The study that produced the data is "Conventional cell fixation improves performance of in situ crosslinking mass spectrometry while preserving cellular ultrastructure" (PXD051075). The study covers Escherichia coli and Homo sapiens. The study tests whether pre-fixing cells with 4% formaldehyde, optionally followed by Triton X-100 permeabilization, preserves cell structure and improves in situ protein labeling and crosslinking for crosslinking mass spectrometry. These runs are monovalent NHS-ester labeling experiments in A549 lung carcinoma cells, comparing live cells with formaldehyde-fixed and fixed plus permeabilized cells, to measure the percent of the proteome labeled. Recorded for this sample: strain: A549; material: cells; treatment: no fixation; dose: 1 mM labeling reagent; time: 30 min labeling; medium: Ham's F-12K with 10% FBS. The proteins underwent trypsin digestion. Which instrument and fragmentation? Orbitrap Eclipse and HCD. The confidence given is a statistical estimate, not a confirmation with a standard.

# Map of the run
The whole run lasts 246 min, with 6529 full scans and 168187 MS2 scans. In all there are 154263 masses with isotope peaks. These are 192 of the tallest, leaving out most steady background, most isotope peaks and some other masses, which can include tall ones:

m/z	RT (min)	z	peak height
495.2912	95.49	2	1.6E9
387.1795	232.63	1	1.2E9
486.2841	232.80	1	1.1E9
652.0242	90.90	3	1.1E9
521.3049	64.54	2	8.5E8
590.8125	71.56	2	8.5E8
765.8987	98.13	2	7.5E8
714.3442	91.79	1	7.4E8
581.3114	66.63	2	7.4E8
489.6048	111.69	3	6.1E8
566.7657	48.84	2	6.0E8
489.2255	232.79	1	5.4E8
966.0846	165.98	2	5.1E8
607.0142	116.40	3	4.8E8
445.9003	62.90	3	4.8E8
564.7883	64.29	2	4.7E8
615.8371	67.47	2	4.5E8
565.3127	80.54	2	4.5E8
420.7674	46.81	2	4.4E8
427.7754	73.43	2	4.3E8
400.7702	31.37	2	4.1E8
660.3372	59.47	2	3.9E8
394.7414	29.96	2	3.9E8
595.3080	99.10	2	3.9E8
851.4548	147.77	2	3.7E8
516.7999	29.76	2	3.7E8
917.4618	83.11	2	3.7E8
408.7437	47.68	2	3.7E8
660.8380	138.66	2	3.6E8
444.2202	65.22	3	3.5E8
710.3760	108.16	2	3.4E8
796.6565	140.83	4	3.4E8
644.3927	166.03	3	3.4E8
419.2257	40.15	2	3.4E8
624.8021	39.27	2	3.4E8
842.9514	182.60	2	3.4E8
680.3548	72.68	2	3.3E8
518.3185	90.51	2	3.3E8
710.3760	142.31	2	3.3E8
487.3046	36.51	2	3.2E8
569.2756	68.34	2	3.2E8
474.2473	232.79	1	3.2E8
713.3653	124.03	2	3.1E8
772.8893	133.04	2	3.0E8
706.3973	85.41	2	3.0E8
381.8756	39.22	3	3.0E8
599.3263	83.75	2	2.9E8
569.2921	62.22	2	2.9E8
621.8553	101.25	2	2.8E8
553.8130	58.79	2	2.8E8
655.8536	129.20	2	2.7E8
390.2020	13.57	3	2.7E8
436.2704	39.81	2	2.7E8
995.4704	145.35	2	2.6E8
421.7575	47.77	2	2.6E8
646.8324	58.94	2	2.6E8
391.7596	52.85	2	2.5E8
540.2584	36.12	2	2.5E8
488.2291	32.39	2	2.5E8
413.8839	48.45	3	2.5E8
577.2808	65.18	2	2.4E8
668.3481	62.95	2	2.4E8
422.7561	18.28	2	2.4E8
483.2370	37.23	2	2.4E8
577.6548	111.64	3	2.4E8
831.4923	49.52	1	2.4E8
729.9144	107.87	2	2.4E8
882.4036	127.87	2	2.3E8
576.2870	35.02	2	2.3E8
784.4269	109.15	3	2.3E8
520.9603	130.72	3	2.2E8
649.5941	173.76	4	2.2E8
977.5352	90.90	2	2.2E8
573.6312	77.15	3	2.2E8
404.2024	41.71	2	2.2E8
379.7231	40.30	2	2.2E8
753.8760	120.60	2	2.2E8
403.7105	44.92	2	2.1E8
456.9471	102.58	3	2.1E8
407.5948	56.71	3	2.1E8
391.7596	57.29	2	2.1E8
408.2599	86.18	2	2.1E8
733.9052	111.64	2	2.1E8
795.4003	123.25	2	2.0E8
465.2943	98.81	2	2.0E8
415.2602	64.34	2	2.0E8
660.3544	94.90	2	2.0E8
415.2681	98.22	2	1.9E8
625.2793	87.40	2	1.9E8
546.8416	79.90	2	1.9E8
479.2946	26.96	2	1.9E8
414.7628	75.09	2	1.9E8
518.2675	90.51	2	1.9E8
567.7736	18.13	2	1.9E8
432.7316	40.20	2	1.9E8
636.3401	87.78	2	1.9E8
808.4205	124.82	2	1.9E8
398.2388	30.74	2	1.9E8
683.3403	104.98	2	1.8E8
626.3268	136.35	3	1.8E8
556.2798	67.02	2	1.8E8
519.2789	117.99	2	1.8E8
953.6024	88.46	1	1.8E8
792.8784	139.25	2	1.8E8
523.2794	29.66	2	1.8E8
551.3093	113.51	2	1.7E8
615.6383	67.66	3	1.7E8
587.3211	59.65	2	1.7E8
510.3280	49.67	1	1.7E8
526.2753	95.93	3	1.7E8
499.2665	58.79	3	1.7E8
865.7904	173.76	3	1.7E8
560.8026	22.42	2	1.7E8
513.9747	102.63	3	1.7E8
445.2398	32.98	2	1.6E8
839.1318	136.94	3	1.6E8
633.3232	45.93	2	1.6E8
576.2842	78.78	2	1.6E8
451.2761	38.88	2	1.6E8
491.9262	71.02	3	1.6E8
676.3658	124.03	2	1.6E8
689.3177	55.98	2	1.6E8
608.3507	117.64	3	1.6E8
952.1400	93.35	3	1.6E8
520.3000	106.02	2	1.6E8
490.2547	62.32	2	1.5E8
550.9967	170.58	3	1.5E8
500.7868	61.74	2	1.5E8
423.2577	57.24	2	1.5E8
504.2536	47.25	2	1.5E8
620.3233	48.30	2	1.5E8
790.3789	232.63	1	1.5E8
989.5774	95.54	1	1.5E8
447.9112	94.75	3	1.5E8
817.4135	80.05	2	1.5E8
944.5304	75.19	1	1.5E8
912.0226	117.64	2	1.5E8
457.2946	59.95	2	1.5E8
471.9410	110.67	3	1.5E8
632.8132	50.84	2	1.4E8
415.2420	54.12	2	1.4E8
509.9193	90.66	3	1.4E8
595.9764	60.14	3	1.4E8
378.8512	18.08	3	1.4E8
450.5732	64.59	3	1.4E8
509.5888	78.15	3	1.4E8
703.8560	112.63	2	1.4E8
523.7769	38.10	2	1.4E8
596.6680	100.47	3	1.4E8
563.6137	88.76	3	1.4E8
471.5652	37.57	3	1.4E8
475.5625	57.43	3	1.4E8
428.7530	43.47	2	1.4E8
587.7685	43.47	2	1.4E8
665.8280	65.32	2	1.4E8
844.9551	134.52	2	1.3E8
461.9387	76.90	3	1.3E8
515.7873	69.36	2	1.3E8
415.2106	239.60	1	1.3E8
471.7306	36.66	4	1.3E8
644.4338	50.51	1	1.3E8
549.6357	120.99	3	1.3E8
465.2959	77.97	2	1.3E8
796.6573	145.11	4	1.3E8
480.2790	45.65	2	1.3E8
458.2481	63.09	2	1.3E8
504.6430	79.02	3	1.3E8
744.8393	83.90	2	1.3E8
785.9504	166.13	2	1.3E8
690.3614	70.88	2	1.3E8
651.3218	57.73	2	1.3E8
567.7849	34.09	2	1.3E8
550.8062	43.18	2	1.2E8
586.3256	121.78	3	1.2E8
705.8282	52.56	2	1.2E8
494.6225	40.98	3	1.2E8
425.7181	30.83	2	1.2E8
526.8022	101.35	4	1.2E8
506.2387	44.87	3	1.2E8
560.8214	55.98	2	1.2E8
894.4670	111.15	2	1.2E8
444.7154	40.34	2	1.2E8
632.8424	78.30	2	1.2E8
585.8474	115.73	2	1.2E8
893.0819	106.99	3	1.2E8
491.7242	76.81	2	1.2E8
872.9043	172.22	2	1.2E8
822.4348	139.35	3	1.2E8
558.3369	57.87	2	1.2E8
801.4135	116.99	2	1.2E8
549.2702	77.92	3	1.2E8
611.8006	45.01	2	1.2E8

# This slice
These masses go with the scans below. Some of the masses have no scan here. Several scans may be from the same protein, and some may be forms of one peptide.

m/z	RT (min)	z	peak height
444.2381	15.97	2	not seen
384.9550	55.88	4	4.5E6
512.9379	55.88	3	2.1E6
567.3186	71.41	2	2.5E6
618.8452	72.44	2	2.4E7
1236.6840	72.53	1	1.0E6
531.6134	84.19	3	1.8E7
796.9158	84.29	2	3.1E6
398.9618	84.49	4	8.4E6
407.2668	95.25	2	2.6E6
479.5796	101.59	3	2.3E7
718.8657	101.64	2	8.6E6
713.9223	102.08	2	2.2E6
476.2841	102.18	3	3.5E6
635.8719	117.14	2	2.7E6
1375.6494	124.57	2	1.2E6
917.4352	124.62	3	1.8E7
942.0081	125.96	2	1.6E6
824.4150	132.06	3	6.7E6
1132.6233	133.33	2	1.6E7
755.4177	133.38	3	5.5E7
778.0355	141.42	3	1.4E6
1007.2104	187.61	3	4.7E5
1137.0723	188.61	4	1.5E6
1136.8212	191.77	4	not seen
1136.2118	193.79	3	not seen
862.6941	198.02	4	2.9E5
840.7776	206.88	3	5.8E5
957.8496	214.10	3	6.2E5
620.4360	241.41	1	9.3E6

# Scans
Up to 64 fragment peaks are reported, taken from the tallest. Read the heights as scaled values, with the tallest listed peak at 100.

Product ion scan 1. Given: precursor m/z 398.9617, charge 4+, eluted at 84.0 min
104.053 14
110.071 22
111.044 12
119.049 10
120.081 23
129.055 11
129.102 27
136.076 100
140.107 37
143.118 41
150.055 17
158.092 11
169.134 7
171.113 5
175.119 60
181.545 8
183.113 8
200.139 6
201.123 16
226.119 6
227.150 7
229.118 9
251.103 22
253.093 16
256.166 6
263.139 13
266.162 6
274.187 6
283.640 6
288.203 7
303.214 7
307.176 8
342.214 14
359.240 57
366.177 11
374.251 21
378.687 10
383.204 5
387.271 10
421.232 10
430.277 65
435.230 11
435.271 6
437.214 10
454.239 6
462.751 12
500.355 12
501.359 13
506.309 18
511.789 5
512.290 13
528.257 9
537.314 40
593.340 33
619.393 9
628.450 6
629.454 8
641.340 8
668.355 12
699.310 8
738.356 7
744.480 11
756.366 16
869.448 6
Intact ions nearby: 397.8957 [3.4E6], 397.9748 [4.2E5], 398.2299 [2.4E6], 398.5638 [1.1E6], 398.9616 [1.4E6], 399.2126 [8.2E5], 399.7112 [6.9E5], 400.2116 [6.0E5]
Possible peptides:
  LDHKFDLMYAK[Propionyl]R - 90%
Source protein: Tubulin alpha-4A chain (TUBA4A, P68366) (or a close relative)
Marked peaks:
* 104.053 = immonium M
* 110.071 = immonium H
* 120.081 = immonium F
* 136.076 = immonium Y
* 158.092 = y1-NH3
* 175.119 = y1
* 201.123 = a2
* 229.118 = b2
* 253.093 = internal DH
* 256.166 = internal AK[Propionyl]
* 266.162 = internal HK
* 342.214 = y2-NH3
* 359.240 = y2
* 366.177 = b3
* 378.687 = b6 2+
* 430.277 = y3
* 435.230 = b7 2+
* 528.257 = internal DHKF
* 593.340 = y4
* 641.340 = b5
* 738.356 = b6-H2O
* 756.366 = b6
* 869.448 = b7

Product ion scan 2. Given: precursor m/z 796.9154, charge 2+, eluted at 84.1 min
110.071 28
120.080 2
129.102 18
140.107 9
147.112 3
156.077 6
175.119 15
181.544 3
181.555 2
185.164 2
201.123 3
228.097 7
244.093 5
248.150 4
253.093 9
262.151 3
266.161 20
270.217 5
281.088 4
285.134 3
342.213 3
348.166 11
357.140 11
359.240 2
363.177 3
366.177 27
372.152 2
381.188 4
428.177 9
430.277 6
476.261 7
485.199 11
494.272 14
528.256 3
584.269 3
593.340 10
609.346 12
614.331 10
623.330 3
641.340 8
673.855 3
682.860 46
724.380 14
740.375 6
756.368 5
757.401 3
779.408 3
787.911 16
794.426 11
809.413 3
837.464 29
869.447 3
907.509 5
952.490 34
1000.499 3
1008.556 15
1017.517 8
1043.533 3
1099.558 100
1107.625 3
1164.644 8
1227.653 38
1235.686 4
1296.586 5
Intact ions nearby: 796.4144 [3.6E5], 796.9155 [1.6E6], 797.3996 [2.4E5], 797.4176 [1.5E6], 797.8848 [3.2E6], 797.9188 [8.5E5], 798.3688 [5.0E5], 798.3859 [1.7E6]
Same neutral mass as scan 1, in a different charge state and at about the same time. The peaks in common include that scan's b3, b5, b6, b7, y1, y2, y3 and y4.
Possible peptides:
  LDHKFDLMYAK[Propionyl]R - 90%
Source protein: Tubulin alpha-4A chain (TUBA4A, P68366) (or a close relative)
Marked peaks:
* 110.071 = immonium H
* 120.080 = immonium F
* 175.119 = y1
* 201.123 = a2
* 253.093 = internal DH
* 266.161 = internal HK
* 342.213 = y2-NH3
* 348.166 = b3-H2O
* 359.240 = y2
* 366.177 = b3
* 381.188 = internal DHK
* 430.277 = y3
* 476.261 = b4-H2O
* 494.272 = b4
* 528.256 = internal DHKF
* 593.340 = y4
* 614.331 = y9 2+
* 623.330 = b5-H2O
* 641.340 = b5
* 673.855 = y10-H2O 2+
* 682.860 = y10 2+
* 724.380 = y5
* 740.375 = y11 2+
* 756.368 = b6
* 787.911 = parent-H2O 2+
* 837.464 = y6
* 869.447 = b7
* 952.490 = y7
* 1000.499 = b8
* 1099.558 = y8
* 1227.653 = y9

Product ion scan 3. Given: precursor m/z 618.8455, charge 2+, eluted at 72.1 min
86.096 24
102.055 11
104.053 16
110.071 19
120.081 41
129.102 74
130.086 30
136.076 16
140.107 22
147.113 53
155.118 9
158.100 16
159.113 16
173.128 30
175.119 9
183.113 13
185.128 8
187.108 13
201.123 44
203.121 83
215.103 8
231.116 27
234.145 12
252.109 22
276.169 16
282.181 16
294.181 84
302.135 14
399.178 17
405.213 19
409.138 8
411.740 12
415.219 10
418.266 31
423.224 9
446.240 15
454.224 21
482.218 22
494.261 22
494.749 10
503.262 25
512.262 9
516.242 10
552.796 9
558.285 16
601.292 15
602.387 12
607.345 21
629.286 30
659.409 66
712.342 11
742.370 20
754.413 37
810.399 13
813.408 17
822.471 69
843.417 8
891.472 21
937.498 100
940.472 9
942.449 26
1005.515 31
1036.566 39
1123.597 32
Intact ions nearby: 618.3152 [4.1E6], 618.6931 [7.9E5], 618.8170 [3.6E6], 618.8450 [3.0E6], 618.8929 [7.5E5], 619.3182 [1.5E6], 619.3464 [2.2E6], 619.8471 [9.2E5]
Possible peptides:
  LSVDYGK[Propionyl]K[Propionyl]SK - 90%
Source protein: Tubulin alpha-4A chain (TUBA4A, P68366) (or a close relative)
Marked peaks:
* 86.096 = immonium L/I
* 129.102 = y1-H2O
* 130.086 = y1-NH3
* 136.076 = immonium Y
* 147.113 = y1
* 173.128 = a2
* 183.113 = b2-H2O
* 201.123 = b2
* 234.145 = y2
* 282.181 = b3-H2O
* 302.135 = internal SVD
* 405.213 = internal YGK[Propionyl]
* 411.740 = y6 2+
* 415.219 = b4
* 418.266 = y3
* 602.387 = y4
* 659.409 = y5
* 822.471 = y6
* 937.498 = y7
* 1036.566 = y8
* 1123.597 = y9

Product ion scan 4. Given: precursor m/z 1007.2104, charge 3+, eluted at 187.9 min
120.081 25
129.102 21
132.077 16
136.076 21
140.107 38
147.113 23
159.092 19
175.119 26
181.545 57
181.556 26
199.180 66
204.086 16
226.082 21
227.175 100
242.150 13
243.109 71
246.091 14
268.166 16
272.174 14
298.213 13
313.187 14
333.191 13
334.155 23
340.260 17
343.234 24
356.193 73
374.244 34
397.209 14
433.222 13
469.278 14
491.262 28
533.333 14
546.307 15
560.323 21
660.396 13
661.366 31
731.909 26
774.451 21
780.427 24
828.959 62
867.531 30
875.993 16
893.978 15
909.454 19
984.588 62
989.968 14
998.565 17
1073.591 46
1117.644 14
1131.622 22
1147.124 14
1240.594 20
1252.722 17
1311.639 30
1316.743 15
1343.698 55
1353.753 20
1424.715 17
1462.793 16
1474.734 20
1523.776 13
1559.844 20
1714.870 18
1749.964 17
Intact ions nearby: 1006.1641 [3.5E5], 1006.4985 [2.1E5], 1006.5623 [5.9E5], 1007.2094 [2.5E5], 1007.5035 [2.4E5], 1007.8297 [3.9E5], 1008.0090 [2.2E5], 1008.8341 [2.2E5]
Possible peptides:
  NQLIEQFPGIEPWLNQIMPKK[Propionyl]DPVK isolated at M+1 - 20%
  NQLIEQFPGIEPWLNQIMPK[Propionyl]KDPVK isolated at M+1 - 20%
Source protein: Malignant T-cell-amplified sequence 1 (MCTS1, Q9ULC4), if the peptide is right
Marked peaks under the best match:
* 120.081 = immonium F
* 129.102 = y1-H2O
* 147.113 = y1
* 159.092 = immonium W
* 226.082 = b2-NH3
* 243.109 = b2
* 268.166 = internal PGI
* 343.234 = y3
* 356.193 = b3
* 397.209 = internal K[Propionyl]DP
* 469.278 = b4
* 867.531 = y7
* 998.565 = y8
* 1073.591 = y18 2+
* 1147.124 = y19 2+
* 1353.753 = y11
* 1749.964 = y14

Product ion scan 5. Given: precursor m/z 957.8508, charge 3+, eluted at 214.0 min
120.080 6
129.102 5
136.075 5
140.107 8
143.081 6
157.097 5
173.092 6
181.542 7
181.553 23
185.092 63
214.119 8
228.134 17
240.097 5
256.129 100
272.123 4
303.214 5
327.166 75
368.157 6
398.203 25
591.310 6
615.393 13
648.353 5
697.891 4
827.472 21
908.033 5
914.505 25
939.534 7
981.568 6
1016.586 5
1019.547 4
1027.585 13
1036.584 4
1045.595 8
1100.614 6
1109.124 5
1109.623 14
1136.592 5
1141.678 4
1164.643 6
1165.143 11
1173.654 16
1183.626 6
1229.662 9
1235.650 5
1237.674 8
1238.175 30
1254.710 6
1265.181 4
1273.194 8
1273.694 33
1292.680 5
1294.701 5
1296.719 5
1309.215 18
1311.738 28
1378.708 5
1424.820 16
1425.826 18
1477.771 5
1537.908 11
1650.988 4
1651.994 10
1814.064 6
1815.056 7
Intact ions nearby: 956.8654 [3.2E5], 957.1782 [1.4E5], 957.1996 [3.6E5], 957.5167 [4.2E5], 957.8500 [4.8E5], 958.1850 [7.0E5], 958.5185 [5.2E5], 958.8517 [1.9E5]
Possible peptides:
  [Acetyl]-AAAAAEQQQFYLLLGNLLSPDNVVRK - 99%
Source protein: Importin-5 (IPO5, O00410)
Marked peaks:
* 120.080 = immonium F
* 129.102 = y1-H2O
* 136.075 = immonium Y
* 143.081 = internal AA
* 157.097 = a2
* 185.092 = b2
* 214.119 = internal NV
* 228.134 = a3
* 256.129 = b3
* 272.123 = internal AAE
* 303.214 = y2
* 327.166 = b4
* 398.203 = b5
* 615.393 = y5
* 827.472 = y7
* 914.505 = y8
* 1027.585 = y9
* 1036.584 = y18-NH3 2+
* 1100.614 = y19-NH3 2+
* 1109.124 = y19 2+
* 1164.643 = y20-NH3 2+
* 1165.143 = y20-NH3 2+ M+1
* 1237.674 = y21 2+
* 1254.710 = y11
* 1273.194 = y22 2+
* 1294.701 = y12-NH3
* 1311.738 = y12
* 1424.820 = y13
* 1425.826 = y13 M+1
* 1537.908 = y14
* 1650.988 = y15
* 1814.064 = y16
* 1815.056 = y16 M+1

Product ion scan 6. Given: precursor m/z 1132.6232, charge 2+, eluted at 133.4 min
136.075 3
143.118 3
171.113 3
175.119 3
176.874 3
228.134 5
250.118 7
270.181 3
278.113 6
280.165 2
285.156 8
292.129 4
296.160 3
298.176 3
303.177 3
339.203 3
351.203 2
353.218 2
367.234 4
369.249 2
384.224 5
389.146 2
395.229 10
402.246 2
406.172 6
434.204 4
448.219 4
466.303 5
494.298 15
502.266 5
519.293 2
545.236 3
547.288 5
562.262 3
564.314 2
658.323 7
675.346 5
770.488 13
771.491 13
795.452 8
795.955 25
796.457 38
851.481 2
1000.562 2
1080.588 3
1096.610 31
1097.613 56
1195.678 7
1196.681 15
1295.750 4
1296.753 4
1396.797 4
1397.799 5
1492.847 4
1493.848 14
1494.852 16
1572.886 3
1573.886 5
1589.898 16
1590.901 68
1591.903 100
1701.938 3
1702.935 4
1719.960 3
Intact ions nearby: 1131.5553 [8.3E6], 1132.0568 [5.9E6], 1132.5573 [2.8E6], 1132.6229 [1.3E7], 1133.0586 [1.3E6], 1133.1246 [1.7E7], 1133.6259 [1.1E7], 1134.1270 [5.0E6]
Possible peptides:
  VGINYQPPTVVPGGDLAK[Propionyl]VQR - 55%
Source protein: Tubulin alpha-4A chain (TUBA4A, P68366) (or a close relative), if the peptide is right
Marked peaks:
* 136.075 = immonium Y
* 175.119 = y1
* 270.181 = b3
* 303.177 = y2
* 384.224 = b4
* 402.246 = y3
* 519.293 = a5
* 547.288 = b5
* 658.323 = b6-NH3
* 675.346 = b6
* 770.488 = y6
* 795.452 = y15 2+
* 1096.610 = y10
* 1195.678 = y11
* 1492.847 = y14
* 1572.886 = y15-NH3
* 1573.886 = y15-NH3 M+1
* 1589.898 = y15

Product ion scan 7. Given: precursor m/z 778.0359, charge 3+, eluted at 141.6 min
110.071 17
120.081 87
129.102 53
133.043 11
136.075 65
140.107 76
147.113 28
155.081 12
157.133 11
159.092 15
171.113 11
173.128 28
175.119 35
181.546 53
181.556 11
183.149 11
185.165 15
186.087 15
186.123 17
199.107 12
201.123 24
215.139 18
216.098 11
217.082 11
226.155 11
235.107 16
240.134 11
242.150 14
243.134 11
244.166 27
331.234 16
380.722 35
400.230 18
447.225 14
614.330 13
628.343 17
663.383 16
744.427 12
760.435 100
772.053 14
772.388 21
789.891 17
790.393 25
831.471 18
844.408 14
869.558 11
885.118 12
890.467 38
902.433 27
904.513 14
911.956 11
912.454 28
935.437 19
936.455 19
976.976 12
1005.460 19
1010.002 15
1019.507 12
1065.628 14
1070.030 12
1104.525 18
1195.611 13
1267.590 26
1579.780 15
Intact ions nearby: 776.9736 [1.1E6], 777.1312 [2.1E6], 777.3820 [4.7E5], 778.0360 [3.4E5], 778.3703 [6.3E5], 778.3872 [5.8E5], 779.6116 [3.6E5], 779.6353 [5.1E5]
Possible peptides:
  YAAC[Carbamidomethyl]NAVGQMATDFAPGFQK[Propionyl]K isolated at M+1 - 20%
  YAAC[Carbamidomethyl]NAVGQMATDFAPGFQKK[Propionyl] isolated at M+1 - 15%
Source protein: Importin-5 (IPO5, O00410), if the peptide is right
Marked peaks under the best match:
* 120.081 = immonium F
* 129.102 = y1-H2O
* 133.043 = immonium C(cam)
* 136.075 = immonium Y
* 147.113 = y1
* 235.107 = b2
* 331.234 = y2
* 380.722 = y6 2+
* 614.330 = internal PGFQK[Propionyl]
* 663.383 = y5
* 760.435 = y6
* 831.471 = y7

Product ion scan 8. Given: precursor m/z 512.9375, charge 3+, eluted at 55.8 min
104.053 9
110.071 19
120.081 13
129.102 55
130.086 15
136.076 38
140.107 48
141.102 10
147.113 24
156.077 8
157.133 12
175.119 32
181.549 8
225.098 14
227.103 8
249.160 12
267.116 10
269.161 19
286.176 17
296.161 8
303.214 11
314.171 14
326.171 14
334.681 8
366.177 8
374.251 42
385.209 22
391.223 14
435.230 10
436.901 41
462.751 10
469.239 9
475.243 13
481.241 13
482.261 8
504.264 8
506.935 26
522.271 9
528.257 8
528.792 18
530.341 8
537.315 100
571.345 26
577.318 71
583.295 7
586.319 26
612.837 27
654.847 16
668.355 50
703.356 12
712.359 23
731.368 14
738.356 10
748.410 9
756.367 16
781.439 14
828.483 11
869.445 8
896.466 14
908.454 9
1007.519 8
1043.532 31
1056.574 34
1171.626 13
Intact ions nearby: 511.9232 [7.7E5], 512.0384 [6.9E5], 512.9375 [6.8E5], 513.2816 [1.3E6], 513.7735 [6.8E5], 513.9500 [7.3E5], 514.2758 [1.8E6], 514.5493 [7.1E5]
Compared with scan 2, the neutral mass is about 56.03 Da lighter. Shared peaks include that scan's b3, b6, b7 and y1. Moved by the same mass: scan 2's y2 to 303.214, y3 to 374.251, y4 to 537.315, y5 to 668.355, y6 to 781.439.
Possible peptides:
  LDHKFDLMYAKR - 99%
Source protein: Tubulin alpha-4A chain (TUBA4A, P68366) (or a close relative)
Marked peaks:
* 104.053 = immonium M
* 110.071 = immonium H
* 120.081 = immonium F
* 136.076 = immonium Y
* 175.119 = y1
* 269.161 = y4 2+
* 303.214 = y2
* 326.171 = y5-NH3 2+
* 334.681 = y5 2+
* 366.177 = b3
* 374.251 = y3
* 391.223 = y6 2+
* 435.230 = b7 2+
* 436.901 = y10 3+
* 475.243 = y11 3+
* 506.935 = parent-H2O 3+
* 522.271 = y8 2+
* 528.257 = internal DHKF
* 537.315 = y4
* 577.318 = y9-H2O 2+
* 586.319 = y9 2+
* 654.847 = y10 2+
* 668.355 = y5
* 703.356 = y11-H2O 2+
* 712.359 = y11 2+
* 738.356 = b6-H2O
* 756.367 = b6
* 781.439 = y6
* 869.445 = b7
* 896.466 = y7
* 1043.532 = y8
* 1171.626 = y9

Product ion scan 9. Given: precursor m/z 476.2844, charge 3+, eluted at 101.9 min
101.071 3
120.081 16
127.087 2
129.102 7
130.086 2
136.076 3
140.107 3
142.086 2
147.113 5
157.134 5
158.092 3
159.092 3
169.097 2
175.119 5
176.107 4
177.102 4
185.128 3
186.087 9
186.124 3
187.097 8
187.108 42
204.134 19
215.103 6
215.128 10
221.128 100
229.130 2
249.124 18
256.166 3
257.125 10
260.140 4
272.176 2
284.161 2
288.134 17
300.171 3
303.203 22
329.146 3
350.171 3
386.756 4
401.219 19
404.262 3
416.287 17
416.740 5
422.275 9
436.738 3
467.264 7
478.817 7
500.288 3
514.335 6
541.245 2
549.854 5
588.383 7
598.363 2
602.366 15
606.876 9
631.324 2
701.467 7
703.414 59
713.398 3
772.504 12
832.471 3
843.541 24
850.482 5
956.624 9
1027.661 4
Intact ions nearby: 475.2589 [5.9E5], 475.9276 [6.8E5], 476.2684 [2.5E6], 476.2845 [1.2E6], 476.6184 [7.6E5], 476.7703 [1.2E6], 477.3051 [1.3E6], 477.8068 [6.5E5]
Possible peptides:
  DVNAAIAAIK[Propionyl]TKR - 85%
  DVNAAIAAIKTK[Propionyl]R - 5%
Source protein: Tubulin alpha-4A chain (TUBA4A, P68366)
Marked peaks under the best match:
* 158.092 = y1-NH3
* 175.119 = y1
* 187.108 = a2
* 215.103 = b2
* 256.166 = internal AAI
* 257.125 = internal NAA
* 329.146 = b3
* 386.756 = y6 2+
* 404.262 = y3
* 422.275 = y7 2+
* 478.817 = y8 2+
* 514.335 = y9 2+
* 549.854 = y10 2+
* 588.383 = y4
* 598.363 = y11-NH3 2+
* 606.876 = y11 2+
* 701.467 = y5
* 772.504 = y6
* 843.541 = y7
* 956.624 = y8
* 1027.661 = y9

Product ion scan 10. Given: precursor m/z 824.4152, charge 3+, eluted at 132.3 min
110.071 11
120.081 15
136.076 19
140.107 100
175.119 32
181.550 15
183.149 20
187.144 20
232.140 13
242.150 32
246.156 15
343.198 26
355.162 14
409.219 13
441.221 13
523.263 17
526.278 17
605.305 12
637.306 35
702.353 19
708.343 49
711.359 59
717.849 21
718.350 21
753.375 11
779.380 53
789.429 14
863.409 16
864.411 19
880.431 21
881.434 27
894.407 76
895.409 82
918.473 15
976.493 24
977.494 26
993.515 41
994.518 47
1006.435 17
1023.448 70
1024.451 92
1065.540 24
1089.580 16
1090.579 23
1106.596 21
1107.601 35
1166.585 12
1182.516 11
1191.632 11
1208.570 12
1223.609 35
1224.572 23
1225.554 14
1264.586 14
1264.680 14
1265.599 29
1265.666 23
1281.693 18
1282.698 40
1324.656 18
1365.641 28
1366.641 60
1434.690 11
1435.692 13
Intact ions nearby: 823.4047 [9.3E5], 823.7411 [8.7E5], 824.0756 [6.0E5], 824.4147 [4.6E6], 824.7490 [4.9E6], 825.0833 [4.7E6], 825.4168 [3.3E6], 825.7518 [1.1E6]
Possible peptides:
  QLFHPEQLITGK[Propionyl]EDAANNYAR - 90%
Source protein: Tubulin alpha-4A chain (TUBA4A, P68366) (or a close relative)
Marked peaks:
* 110.071 = immonium H
* 120.081 = immonium F
* 136.076 = immonium Y
* 175.119 = y1
* 242.150 = b2
* 246.156 = y2
* 343.198 = internal TGK[Propionyl]
* 355.162 = internal PEQ
* 409.219 = y3
* 523.263 = y4
* 526.278 = b4
* 637.306 = y5
* 708.343 = y6
* 779.380 = y7
* 863.409 = b7-NH3
* 880.431 = b7
* 894.407 = y8
* 895.409 = y8 M+1
* 976.493 = b8-NH3
* 977.494 = b8-NH3 M+1
* 993.515 = b8
* 994.518 = b8 M+1
* 1023.448 = y9
* 1089.580 = b9-NH3
* 1106.596 = b9
* 1264.586 = y11
* 1365.641 = y12

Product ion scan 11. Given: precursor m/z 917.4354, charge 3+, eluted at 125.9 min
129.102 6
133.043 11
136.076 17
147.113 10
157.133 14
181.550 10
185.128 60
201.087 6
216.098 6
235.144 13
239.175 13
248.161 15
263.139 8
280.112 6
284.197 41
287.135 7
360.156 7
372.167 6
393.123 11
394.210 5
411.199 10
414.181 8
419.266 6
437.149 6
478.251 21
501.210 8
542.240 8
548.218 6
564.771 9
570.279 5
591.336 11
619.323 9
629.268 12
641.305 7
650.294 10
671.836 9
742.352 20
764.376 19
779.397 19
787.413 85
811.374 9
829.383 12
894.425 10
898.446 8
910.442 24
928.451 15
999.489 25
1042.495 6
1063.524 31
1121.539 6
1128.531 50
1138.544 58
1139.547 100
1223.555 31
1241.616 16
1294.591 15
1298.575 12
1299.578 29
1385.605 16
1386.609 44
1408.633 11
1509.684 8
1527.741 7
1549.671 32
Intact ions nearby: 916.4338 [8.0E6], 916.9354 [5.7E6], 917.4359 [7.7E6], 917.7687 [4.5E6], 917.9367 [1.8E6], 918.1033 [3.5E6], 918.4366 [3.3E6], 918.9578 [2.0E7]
Possible peptides:
  AYHEQLSVAEITNAC[Carbamidomethyl]FEPANQMVK - 99%
Source protein: Tubulin alpha-4A chain (TUBA4A, P68366) (or a close relative)
Marked peaks:
* 129.102 = y1-H2O
* 133.043 = immonium C(cam)
* 136.076 = immonium Y
* 147.113 = y1
* 201.087 = internal AE
* 216.098 = internal TN
* 287.135 = internal TNA
* 372.167 = b3
* 394.210 = y7 2+
* 411.199 = internal PANQ
* 437.149 = internal C[Carbamidomethyl]FE
* 501.210 = b4
* 542.240 = internal PANQM
* 564.771 = b10 2+
* 619.323 = y5
* 629.268 = b5
* 641.305 = internal PANQMV
* 671.836 = b12 2+
* 742.352 = b6
* 764.376 = b14 2+
* 787.413 = y7
* 811.374 = b7-H2O
* 829.383 = b7
* 898.446 = y8-H2O
* 910.442 = b8-H2O
* 928.451 = b8
* 999.489 = b9
* 1063.524 = y9
* 1128.531 = b10
* 1223.555 = y10
* 1241.616 = b11
* 1294.591 = y11
* 1408.633 = y12
* 1509.684 = y13
* 1527.741 = b14
Probable co-eluting peptide: IAVYSC[Carbamidomethyl]PFDGMITETK/2 at m/z 916.43, with b2 185.128, y2 248.161, b3 284.197, y4 478.251, y5 591.336, y7 779.397, y8 894.425, y10 1138.544, y11 1298.575, y12 1385.605

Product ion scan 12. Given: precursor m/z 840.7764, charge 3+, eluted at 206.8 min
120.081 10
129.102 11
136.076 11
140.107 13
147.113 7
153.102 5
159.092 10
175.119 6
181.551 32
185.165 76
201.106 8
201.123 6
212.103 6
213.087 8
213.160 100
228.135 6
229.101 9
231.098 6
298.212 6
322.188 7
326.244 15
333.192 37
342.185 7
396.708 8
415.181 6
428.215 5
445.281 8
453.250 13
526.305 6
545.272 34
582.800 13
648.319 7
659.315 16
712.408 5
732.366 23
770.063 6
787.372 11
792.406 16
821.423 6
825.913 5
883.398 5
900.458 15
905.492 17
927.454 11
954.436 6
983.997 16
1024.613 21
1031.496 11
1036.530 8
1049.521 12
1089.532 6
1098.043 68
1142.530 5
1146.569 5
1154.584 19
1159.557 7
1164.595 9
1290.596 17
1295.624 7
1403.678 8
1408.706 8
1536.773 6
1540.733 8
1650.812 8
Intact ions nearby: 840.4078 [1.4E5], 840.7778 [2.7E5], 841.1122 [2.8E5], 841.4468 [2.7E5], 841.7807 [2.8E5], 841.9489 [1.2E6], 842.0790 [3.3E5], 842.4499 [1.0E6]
Possible peptides:
  LVLPMIK[Propionyl]EHIMQMLQNPDWK - 90%
Source protein: Importin-5 (IPO5, O00410)
Marked peaks:
* 129.102 = y1-H2O
* 147.113 = y1
* 159.092 = immonium W
* 185.165 = a2
* 201.106 = internal PM-CO
* 212.103 = internal NP
* 213.087 = internal PD
* 213.160 = b2
* 229.101 = internal PM
* 298.212 = internal IK[Propionyl]
* 326.244 = b3
* 333.192 = y2
* 342.185 = internal LPM
* 526.305 = internal PMIK[Propionyl]
* 545.272 = y4
* 659.315 = y5
* 732.366 = y17 3+
* 770.063 = y18 3+
* 787.372 = y6
* 792.406 = internal PMIK[Propionyl]EH
* 900.458 = y7
* 927.454 = y14 2+
* 983.997 = y15 2+
* 1031.496 = y8
* 1049.521 = y16 2+
* 1089.532 = y17-NH3 2+
* 1098.043 = y17 2+
* 1142.530 = y9-NH3
* 1154.584 = y18 2+
* 1159.557 = y9
* 1290.596 = y10
* 1403.678 = y11
* 1540.733 = y12

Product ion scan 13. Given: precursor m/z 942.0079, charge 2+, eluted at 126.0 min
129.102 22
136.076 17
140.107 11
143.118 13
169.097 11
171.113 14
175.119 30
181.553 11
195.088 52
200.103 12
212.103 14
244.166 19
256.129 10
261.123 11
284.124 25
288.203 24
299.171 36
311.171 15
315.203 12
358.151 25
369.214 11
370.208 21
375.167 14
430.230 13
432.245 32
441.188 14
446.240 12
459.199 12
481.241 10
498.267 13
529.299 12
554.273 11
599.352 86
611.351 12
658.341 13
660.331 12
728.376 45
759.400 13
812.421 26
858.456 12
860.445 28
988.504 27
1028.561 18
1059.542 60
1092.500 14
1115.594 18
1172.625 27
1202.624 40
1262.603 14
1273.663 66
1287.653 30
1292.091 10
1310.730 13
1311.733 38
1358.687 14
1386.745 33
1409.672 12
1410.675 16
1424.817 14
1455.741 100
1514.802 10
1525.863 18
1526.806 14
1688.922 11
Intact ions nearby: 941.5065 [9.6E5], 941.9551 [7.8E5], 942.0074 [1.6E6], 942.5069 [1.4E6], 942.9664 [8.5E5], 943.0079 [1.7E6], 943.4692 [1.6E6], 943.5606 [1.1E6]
Possible peptides:
  GHYTIGK[Carbamidomethyl]EIIDPVLDR - 30%
  GHYTIGKEIID[Carbamidomethyl]PVLDR - 5%
Source protein: Tubulin alpha-4A chain (TUBA4A, P68366), if the peptide is right
Marked peaks under the best match:
* 136.076 = immonium Y
* 175.119 = y1
* 195.088 = b2
* 358.151 = b3
* 441.188 = b4-H2O
* 459.199 = b4
* 554.273 = b5-H2O
* 599.352 = y5
* 1311.733 = y11
* 1424.817 = y12
* 1525.863 = y13
* 1688.922 = y14

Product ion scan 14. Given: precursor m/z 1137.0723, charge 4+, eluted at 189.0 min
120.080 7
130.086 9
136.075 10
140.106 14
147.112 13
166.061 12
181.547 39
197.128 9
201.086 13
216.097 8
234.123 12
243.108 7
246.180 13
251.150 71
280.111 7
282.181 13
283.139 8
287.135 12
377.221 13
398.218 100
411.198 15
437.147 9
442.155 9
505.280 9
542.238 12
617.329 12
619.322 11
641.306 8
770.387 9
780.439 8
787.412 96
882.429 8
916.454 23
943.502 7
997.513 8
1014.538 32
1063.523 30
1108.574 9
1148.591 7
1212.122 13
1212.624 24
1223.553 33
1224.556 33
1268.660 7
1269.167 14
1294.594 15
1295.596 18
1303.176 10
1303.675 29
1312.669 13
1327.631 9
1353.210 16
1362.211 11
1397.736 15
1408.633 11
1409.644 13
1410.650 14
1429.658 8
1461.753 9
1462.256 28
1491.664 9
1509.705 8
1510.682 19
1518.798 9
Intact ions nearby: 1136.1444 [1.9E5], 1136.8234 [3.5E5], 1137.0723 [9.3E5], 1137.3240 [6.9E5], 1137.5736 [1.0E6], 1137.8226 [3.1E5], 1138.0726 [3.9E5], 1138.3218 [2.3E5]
Possible peptides:
  IHFPLATYAPVISAEK[Carbamidomethyl]AYHEQLSVAEITNAC[Carbamidomethyl]FEPANQMVK - 45%
  IHFPLATYAPVISAEKAYH[Carbamidomethyl]EQLSVAEITNAC[Carbamidomethyl]FEPANQMVK - 10%
  IHFPLATYAPVISAE[Carbamidomethyl]KAYHEQLSVAEITNAC[Carbamidomethyl]FEPANQMVK - 5%
  IHFPLATYAPVISAEKAYHE[Carbamidomethyl]QLSVAEITNAC[Carbamidomethyl]FEPANQMVK - 5%
Source protein: Tubulin alpha-4A chain (TUBA4A, P68366) (or a close relative), if the peptide is right
Marked peaks under the best match:
* 120.080 = immonium F
* 130.086 = y1-NH3
* 136.075 = immonium Y
* 147.112 = y1
* 197.128 = internal PV
* 201.086 = internal AE
* 216.097 = internal TN
* 243.108 = internal NQ
* 246.180 = y2
* 251.150 = b2
* 282.181 = internal PLA
* 283.139 = internal PAN
* 287.135 = internal TNA
* 377.221 = y3
* 398.218 = b3
* 411.198 = internal PANQ
* 437.147 = internal C[Carbamidomethyl]FE
* 505.280 = y4
* 542.238 = internal PANQM
* 617.329 = internal PLATYA
* 619.322 = y5
* 641.306 = internal PANQMV
* 770.387 = y7-NH3
* 780.439 = b7
* 787.412 = y7
* 916.454 = y8
* 943.502 = b8
* 1014.538 = b9
* 1063.523 = y9
* 1148.591 = b20 2+
* 1212.624 = b21 2+
* 1223.553 = y10
* 1224.556 = y10 M+1
* 1269.167 = b22 2+
* 1294.594 = y11
* 1295.596 = y11 M+1
* 1303.675 = b23-H2O 2+
* 1312.669 = b23 2+
* 1353.210 = b24-H2O 2+
* 1362.211 = b24 2+
* 1397.736 = b25 2+
* 1408.633 = y12
* 1409.644 = y12 M+1
* 1410.650 = y12 M+2
* 1462.256 = b26 2+
* 1491.664 = y13-H2O
* 1518.798 = b27 2+

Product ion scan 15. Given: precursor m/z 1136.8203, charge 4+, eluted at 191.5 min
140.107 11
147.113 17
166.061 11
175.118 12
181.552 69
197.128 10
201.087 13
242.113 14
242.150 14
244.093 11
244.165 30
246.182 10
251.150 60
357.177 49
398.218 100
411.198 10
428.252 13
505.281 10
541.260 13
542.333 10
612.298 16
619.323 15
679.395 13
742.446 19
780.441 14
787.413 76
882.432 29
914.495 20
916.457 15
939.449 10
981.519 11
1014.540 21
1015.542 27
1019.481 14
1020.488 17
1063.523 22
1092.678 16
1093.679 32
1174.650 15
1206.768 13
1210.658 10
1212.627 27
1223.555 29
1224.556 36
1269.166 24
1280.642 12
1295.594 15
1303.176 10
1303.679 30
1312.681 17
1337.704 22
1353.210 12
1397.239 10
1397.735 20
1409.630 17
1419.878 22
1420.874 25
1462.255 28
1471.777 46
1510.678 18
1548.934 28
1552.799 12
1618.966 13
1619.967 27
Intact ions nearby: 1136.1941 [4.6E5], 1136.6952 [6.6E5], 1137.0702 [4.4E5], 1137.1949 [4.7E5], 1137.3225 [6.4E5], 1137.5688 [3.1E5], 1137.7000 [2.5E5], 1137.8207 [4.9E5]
Possible peptides: unknown

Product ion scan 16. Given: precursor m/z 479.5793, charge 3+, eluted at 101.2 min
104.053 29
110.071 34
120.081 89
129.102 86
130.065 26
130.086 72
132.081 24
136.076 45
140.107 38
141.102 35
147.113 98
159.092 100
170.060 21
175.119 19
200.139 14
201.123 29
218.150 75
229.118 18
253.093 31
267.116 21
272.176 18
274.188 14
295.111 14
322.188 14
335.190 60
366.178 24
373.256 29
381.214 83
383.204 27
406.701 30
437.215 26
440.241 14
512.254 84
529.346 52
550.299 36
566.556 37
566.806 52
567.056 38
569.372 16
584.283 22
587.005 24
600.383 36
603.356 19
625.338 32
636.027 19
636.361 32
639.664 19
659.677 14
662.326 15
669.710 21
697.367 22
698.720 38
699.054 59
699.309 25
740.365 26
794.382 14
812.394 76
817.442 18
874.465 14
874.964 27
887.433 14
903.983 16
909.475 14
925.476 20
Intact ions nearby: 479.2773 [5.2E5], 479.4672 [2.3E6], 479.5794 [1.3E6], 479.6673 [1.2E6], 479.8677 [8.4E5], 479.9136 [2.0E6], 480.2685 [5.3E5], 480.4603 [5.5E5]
Possible peptides:
  LDHK[Propionyl]FDLMYAK - 90%
Source protein: Tubulin alpha-4A chain (TUBA4A, P68366) (or a close relative)
Marked peaks:
* 104.053 = immonium M
* 110.071 = immonium H
* 120.081 = immonium F
* 129.102 = y1-H2O
* 130.086 = y1-NH3
* 136.076 = immonium Y
* 147.113 = y1
* 200.139 = y2-H2O
* 201.123 = a2
* 218.150 = y2
* 229.118 = b2
* 253.093 = internal DH
* 267.116 = internal MY-CO
* 295.111 = internal MY
* 322.188 = internal HK[Propionyl]
* 366.178 = b3
* 381.214 = y3
* 406.701 = b6 2+
* 437.215 = internal DHK[Propionyl]
* 512.254 = y4
* 550.299 = b4
* 584.283 = internal DHK[Propionyl]F
* 625.338 = y5
* 662.326 = y10 2+
* 697.367 = b5
* 740.365 = y6
* 794.382 = b6-H2O
* 812.394 = b6
* 887.433 = y7
* 925.476 = b7

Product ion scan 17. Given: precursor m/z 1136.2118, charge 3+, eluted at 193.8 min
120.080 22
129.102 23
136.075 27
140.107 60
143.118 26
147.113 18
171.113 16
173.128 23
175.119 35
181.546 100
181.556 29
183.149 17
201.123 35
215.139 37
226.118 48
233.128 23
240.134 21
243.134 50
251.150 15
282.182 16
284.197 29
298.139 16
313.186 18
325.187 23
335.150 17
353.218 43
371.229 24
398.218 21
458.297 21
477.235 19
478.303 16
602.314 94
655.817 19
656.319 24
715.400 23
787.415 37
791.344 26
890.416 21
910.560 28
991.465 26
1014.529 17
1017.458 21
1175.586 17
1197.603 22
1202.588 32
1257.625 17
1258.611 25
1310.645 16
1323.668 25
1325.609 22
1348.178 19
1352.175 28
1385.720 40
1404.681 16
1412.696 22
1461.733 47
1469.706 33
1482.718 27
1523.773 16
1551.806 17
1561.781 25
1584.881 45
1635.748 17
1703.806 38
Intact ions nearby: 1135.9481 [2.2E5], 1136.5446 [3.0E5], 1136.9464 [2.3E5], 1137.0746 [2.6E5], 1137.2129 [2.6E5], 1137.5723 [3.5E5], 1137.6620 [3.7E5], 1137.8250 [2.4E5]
Possible peptides:
  LSDQC[Carbamidomethyl]TGLQGFLVFHSFGGGTGSGFTSLLMER - 60%
Source protein: Tubulin alpha-4A chain (TUBA4A, P68366), if the peptide is right
Marked peaks:
* 120.080 = immonium F
* 173.128 = a2
* 175.119 = y1
* 201.123 = b2
* 298.139 = b3-H2O
* 1197.603 = y11
* 1202.588 = y23 2+
* 1257.625 = y24-H2O 2+
* 1469.706 = y15
* 1703.806 = b15

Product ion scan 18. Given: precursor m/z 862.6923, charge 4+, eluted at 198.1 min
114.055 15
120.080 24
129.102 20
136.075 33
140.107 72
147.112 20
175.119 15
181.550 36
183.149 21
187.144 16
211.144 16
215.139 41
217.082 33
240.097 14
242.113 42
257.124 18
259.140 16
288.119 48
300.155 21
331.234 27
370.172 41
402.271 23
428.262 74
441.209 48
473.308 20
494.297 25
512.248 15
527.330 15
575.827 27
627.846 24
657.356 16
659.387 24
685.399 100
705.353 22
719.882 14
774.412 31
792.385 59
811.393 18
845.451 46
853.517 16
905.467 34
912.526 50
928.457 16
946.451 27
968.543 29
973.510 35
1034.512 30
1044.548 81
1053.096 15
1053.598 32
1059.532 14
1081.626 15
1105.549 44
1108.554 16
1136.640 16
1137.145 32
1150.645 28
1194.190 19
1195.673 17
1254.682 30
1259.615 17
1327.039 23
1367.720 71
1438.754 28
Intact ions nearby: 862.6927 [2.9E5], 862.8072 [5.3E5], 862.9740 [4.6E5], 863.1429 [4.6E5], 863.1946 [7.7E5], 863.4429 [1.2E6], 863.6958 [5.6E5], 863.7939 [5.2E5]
Possible peptides:
  SIQFVDWC[Carbamidomethyl]PTGFK[Propionyl]VGINYQPPTVVPGGDLAK isolated at M+1 - 40%
Source protein: Tubulin alpha-4A chain (TUBA4A, P68366) (or a close relative), if the peptide is right
Marked peaks:
* 120.080 = immonium F
* 129.102 = y1-H2O
* 136.075 = immonium Y
* 147.112 = y1
* 331.234 = y3
* 575.827 = y12 2+
* 657.356 = y7
* 1053.598 = y11
* 1150.645 = y12

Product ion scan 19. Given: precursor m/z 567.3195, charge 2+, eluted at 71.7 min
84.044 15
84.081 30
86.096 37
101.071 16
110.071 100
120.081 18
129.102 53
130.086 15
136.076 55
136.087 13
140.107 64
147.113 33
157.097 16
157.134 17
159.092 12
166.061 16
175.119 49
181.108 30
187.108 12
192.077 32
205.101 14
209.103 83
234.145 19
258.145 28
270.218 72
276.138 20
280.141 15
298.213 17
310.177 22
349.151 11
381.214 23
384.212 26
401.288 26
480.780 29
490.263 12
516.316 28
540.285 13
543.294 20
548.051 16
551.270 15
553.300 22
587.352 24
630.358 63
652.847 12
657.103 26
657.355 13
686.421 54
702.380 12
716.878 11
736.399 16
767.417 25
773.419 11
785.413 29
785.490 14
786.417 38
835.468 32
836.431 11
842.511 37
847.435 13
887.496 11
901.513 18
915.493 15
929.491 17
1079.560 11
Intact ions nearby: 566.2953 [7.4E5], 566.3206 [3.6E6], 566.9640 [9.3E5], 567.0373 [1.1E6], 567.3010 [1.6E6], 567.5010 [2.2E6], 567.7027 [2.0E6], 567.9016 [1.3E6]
Possible peptides:
  GAYGVVEK[Propionyl]VR - 75%
Source protein: Dual specificity mitogen-activated protein kinase kinase 3 (MAP2K3, P46734), if the peptide is right
Marked peaks:
* 84.044 = immonium E-H2O
* 101.071 = a2
* 136.076 = immonium Y
* 175.119 = y1
* 349.151 = b4
* 587.352 = y4
* 686.421 = y5
* 785.490 = y6
* 842.511 = y7

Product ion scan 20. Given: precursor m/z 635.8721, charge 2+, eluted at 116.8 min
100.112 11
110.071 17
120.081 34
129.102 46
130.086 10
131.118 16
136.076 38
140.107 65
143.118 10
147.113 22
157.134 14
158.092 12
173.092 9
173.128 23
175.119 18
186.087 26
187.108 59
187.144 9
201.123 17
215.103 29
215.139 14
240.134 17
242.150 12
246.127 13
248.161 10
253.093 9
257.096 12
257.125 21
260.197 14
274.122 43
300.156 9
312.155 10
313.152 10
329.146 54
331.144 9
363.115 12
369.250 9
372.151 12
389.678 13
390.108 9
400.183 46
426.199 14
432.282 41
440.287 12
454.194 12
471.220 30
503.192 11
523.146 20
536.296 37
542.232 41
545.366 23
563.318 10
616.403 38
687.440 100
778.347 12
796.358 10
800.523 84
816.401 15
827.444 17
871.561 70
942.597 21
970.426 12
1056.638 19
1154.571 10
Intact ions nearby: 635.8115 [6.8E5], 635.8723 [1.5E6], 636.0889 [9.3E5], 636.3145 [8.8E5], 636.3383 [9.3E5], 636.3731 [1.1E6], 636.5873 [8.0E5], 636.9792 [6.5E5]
Relative to scan 9, the neutral mass is about 156.10 Da lighter. Shared peaks include scan 9's b2 and b3. Moved by the same mass: that scan's y3 to 248.161 (y2 here), y4 to 432.282 (y3 here), y5 to 545.366 (y4 here), y6 to 616.403 (y5 here), y7 to 687.440 (y6 here).
Possible peptides:
  DVNAAIAAIK[Propionyl]TK - 90%
Source protein: Tubulin alpha-4A chain (TUBA4A, P68366)
Marked peaks:
* 129.102 = y1-H2O
* 130.086 = y1-NH3
* 147.113 = y1
* 158.092 = internal NA-CO
* 186.087 = internal NA
* 187.108 = a2
* 215.103 = b2
* 248.161 = y2
* 257.125 = internal NAA
* 329.146 = b3
* 369.250 = internal AIK[Propionyl]
* 400.183 = b4
* 432.282 = y3
* 440.287 = internal AAIK[Propionyl]
* 454.194 = b5-NH3
* 471.220 = b5
* 545.366 = y4
* 616.403 = y5
* 687.440 = y6
* 800.523 = y7
* 871.561 = y8
* 942.597 = y9
* 1056.638 = y10

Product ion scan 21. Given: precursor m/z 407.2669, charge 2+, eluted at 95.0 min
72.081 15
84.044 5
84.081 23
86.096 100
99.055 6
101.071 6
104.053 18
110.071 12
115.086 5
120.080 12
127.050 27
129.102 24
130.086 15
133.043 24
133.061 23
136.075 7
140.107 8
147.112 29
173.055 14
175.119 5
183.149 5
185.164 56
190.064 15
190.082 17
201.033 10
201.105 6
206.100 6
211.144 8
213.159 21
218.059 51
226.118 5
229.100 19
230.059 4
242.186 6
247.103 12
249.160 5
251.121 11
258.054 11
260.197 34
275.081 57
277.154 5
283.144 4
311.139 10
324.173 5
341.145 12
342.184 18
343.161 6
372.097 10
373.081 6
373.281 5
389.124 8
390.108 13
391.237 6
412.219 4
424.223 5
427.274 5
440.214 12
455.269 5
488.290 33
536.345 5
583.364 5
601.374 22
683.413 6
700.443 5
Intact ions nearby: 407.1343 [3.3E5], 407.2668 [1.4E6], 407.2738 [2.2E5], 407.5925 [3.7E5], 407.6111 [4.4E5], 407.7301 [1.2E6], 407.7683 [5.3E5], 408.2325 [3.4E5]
Possible peptides:
  LVLPMIK - 99%
Source protein: Importin-5 (IPO5, O00410)
Marked peaks:
* 72.081 = immonium V
* 84.081 = immonium K-NH3
* 86.096 = immonium L/I
* 104.053 = immonium M
* 129.102 = y1-H2O
* 130.086 = y1-NH3
* 147.112 = y1
* 185.164 = a2
* 213.159 = b2
* 242.186 = y2-H2O
* 260.197 = y2
* 342.184 = internal LPM
* 391.237 = y3
* 455.269 = internal LPMI
* 488.290 = y4
* 601.374 = y5
* 683.413 = y6-NH3
* 700.443 = y6

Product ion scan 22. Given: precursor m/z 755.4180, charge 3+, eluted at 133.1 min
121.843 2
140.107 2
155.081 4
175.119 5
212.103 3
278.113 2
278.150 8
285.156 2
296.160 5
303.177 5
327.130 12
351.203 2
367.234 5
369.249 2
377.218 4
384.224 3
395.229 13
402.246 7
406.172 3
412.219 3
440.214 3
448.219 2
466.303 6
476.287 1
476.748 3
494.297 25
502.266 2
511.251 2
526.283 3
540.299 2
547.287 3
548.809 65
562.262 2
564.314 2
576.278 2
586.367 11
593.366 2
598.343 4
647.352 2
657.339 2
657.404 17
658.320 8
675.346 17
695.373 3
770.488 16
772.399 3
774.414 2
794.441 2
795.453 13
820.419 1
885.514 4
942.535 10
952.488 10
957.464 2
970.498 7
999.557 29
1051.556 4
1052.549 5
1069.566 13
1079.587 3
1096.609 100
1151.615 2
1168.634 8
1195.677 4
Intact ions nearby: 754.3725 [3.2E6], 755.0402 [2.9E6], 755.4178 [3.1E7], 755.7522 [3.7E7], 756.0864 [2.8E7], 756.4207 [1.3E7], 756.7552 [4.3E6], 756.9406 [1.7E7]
Possible peptides:
  VGINYQPPTVVPGGDLAK[Propionyl]VQR - 90%
Source protein: Tubulin alpha-4A chain (TUBA4A, P68366) (or a close relative)
Marked peaks:
* 155.081 = internal PG
* 175.119 = y1
* 212.103 = internal PGG
* 278.113 = internal NY
* 278.150 = internal PPT-H2O
* 285.156 = internal GIN
* 296.160 = internal PPT
* 303.177 = y2
* 327.130 = internal PGGD
* 369.249 = internal LAK[Propionyl]
* 384.224 = b4
* 395.229 = internal PPTV
* 402.246 = y3
* 406.172 = internal NYQ
* 440.214 = internal PGGDL
* 448.219 = internal GINY
* 494.297 = internal PPTVV
* 511.251 = internal PGGDLA
* 540.299 = y10-NH3 2+
* 547.287 = b5
* 548.809 = y10 2+
* 586.367 = y4
* 598.343 = y11 2+
* 647.352 = a6
* 657.339 = b6-H2O
* 657.404 = y5
* 658.320 = b6-NH3
* 675.346 = b6
* 770.488 = y6
* 772.399 = b7
* 795.453 = y15 2+
* 885.514 = y7
* 942.535 = y8
* 952.488 = b9-H2O
* 970.498 = b9
* 999.557 = y9
* 1051.556 = b10-H2O
* 1052.549 = b10-NH3
* 1069.566 = b10
* 1079.587 = y10-NH3
* 1096.609 = y10
* 1151.615 = b11-NH3
* 1168.634 = b11
* 1195.677 = y11

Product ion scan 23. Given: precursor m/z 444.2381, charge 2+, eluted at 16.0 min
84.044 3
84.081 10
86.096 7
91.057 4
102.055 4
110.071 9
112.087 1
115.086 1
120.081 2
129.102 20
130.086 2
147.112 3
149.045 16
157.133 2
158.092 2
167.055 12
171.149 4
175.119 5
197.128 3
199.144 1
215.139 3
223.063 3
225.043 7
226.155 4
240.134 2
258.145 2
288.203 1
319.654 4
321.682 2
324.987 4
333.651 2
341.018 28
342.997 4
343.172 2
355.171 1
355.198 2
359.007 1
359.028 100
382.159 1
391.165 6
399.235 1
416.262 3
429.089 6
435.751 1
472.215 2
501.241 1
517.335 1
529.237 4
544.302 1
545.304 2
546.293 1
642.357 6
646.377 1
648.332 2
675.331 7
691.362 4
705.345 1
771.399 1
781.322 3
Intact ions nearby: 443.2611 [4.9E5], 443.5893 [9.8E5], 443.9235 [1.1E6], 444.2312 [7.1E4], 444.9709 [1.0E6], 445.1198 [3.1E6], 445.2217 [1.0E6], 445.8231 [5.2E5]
Possible peptides:
  RGEEQIR - 90%
Source protein: SH2 domain-containing protein 4B (SH2D4B, Q5SQS7)
Marked peaks:
* 84.044 = immonium E-H2O
* 86.096 = immonium L/I
* 102.055 = immonium E
* 112.087 = immonium R-NH3
* 158.092 = y1-NH3
* 175.119 = y1
* 288.203 = y2
* 343.172 = b3
* 399.235 = y3-NH3
* 416.262 = y3
* 472.215 = b4
* 545.304 = y4

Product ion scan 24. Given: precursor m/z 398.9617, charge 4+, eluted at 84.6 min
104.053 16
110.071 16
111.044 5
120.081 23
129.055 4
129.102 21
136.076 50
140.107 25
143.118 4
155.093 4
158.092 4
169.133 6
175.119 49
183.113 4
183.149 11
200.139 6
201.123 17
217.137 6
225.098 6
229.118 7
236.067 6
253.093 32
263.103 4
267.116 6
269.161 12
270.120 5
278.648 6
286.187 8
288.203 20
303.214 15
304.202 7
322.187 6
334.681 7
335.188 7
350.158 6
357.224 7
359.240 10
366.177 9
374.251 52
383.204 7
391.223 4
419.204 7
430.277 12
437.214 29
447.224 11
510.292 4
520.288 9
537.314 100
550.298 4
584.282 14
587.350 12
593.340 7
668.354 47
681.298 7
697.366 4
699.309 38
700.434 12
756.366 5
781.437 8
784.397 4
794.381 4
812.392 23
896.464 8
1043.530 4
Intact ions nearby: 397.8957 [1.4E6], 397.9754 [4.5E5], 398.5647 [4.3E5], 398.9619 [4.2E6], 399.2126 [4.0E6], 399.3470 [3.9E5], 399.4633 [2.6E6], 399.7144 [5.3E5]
Same precursor as scan 1. A modification may sit on another residue here, which would move the fragments between the two sites. Recurring here: scan 1's b2, b3 and y1.
Possible peptides:
  LDHK[Propionyl]FDLMYAKR - 90%
Source protein: Tubulin alpha-4A chain (TUBA4A, P68366) (or a close relative)
Marked peaks:
* 104.053 = immonium M
* 110.071 = immonium H
* 120.081 = immonium F
* 136.076 = immonium Y
* 158.092 = y1-NH3
* 175.119 = y1
* 200.139 = internal AK
* 201.123 = a2
* 225.098 = internal DH-CO
* 229.118 = b2
* 253.093 = internal DH
* 263.103 = internal FD
* 269.161 = y4 2+
* 286.187 = y2-NH3
* 303.214 = y2
* 322.187 = internal HK[Propionyl]
* 334.681 = y5 2+
* 357.224 = y3-NH3
* 366.177 = b3
* 374.251 = y3
* 391.223 = y6 2+
* 437.214 = internal DHK[Propionyl]
* 447.224 = internal K[Propionyl]FD
* 520.288 = y4-NH3
* 537.314 = y4
* 550.298 = b4
* 584.282 = internal DHK[Propionyl]F
* 668.354 = y5
* 697.366 = b5
* 781.437 = y6
* 784.397 = a6
* 794.381 = b6-H2O
* 812.392 = b6
* 896.464 = y7
* 1043.530 = y8

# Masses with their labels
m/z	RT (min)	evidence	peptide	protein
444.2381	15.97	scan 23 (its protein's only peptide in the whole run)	RGEEQIR	SH2D4B (rests on one peptide)
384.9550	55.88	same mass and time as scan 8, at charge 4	LDHKFDLMYAKR	TUBA4A (or a close relative)
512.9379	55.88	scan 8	LDHKFDLMYAKR	TUBA4A (or a close relative)
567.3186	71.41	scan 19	GAYGVVEK[Propionyl]VR (uncertain)	MAP2K3, if the peptide is right
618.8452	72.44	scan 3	LSVDYGK[Propionyl]K[Propionyl]SK	TUBA4A (or a close relative)
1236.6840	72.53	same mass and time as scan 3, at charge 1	LSVDYGK[Propionyl]K[Propionyl]SK	TUBA4A (or a close relative)
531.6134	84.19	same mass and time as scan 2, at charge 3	LDHKFDLMYAK[Propionyl]R	TUBA4A (or a close relative)
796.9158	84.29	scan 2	LDHKFDLMYAK[Propionyl]R	TUBA4A (or a close relative)
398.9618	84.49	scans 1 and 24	LDHKFDLMYAK[Propionyl]R	TUBA4A (or a close relative)
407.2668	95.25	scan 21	LVLPMIK	IPO5
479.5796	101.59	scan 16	LDHK[Propionyl]FDLMYAK	TUBA4A (or a close relative)
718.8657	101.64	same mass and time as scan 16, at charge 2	LDHK[Propionyl]FDLMYAK	TUBA4A (or a close relative)
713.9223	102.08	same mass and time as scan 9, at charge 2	DVNAAIAAIK[Propionyl]TKR (site uncertain)	TUBA4A
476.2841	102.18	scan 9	DVNAAIAAIK[Propionyl]TKR (site uncertain)	TUBA4A
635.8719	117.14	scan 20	DVNAAIAAIK[Propionyl]TK	TUBA4A
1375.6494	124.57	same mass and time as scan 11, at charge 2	AYHEQLSVAEITNAC[Carbamidomethyl]FEPANQMVK	TUBA4A (or a close relative)
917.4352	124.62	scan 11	AYHEQLSVAEITNAC[Carbamidomethyl]FEPANQMVK	TUBA4A (or a close relative)
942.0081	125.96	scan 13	GHYTIGK[Carbamidomethyl]EIIDPVLDR (only a guess)	TUBA4A, if the peptide is right
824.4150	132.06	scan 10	QLFHPEQLITGK[Propionyl]EDAANNYAR	TUBA4A (or a close relative)
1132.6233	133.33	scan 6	VGINYQPPTVVPGGDLAK[Propionyl]VQR (uncertain)	TUBA4A (or a close relative), if the peptide is right
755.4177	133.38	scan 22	VGINYQPPTVVPGGDLAK[Propionyl]VQR	TUBA4A (or a close relative)
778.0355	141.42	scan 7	YAAC[Carbamidomethyl]NAVGQMATDFAPGFQK[Propionyl]K isolated at M+1 (only a guess)	IPO5, if the peptide is right
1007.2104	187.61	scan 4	NQLIEQFPGIEPWLNQIMPKK[Propionyl]DPVK isolated at M+1 (only a guess)	MCTS1, if the peptide is right
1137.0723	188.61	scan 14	IHFPLATYAPVISAEK[Carbamidomethyl]AYHEQLSVAEITNAC[Carbamidomethyl]FEPANQMVK (only a guess)	TUBA4A (or a close relative), if the peptide is right
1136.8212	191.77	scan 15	unknown	-
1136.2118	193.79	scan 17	LSDQC[Carbamidomethyl]TGLQGFLVFHSFGGGTGSGFTSLLMER (uncertain)	TUBA4A, if the peptide is right
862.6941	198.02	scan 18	SIQFVDWC[Carbamidomethyl]PTGFK[Propionyl]VGINYQPPTVVPGGDLAK isolated at M+1 (only a guess)	TUBA4A (or a close relative), if the peptide is right
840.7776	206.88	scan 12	LVLPMIK[Propionyl]EHIMQMLQNPDWK	IPO5
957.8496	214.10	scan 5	[Acetyl]-AAAAAEQQQFYLLLGNLLSPDNVVRK	IPO5
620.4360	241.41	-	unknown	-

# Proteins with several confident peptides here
- Scans 1, 2, 3, 8, 9, 10, 11, 16, 20, 22 and 24: 8 peptides of Tubulin alpha-4A chain (TUBA4A, P68366). These scans cover residues 85-105, 157-166, 281-304, 327-339, 353-373 and 391-402 of its 448 residues. 6 of the peptides could also come from a close relative. Scans 6, 13, 14, 17 and 18 may belong here too.
- Scans 5, 12 and 21: 3 peptides of Importin-5 (IPO5, O00410). These scans cover residues 2-27 and 354-373 of its 1097 residues. Scan 7 may belong here too.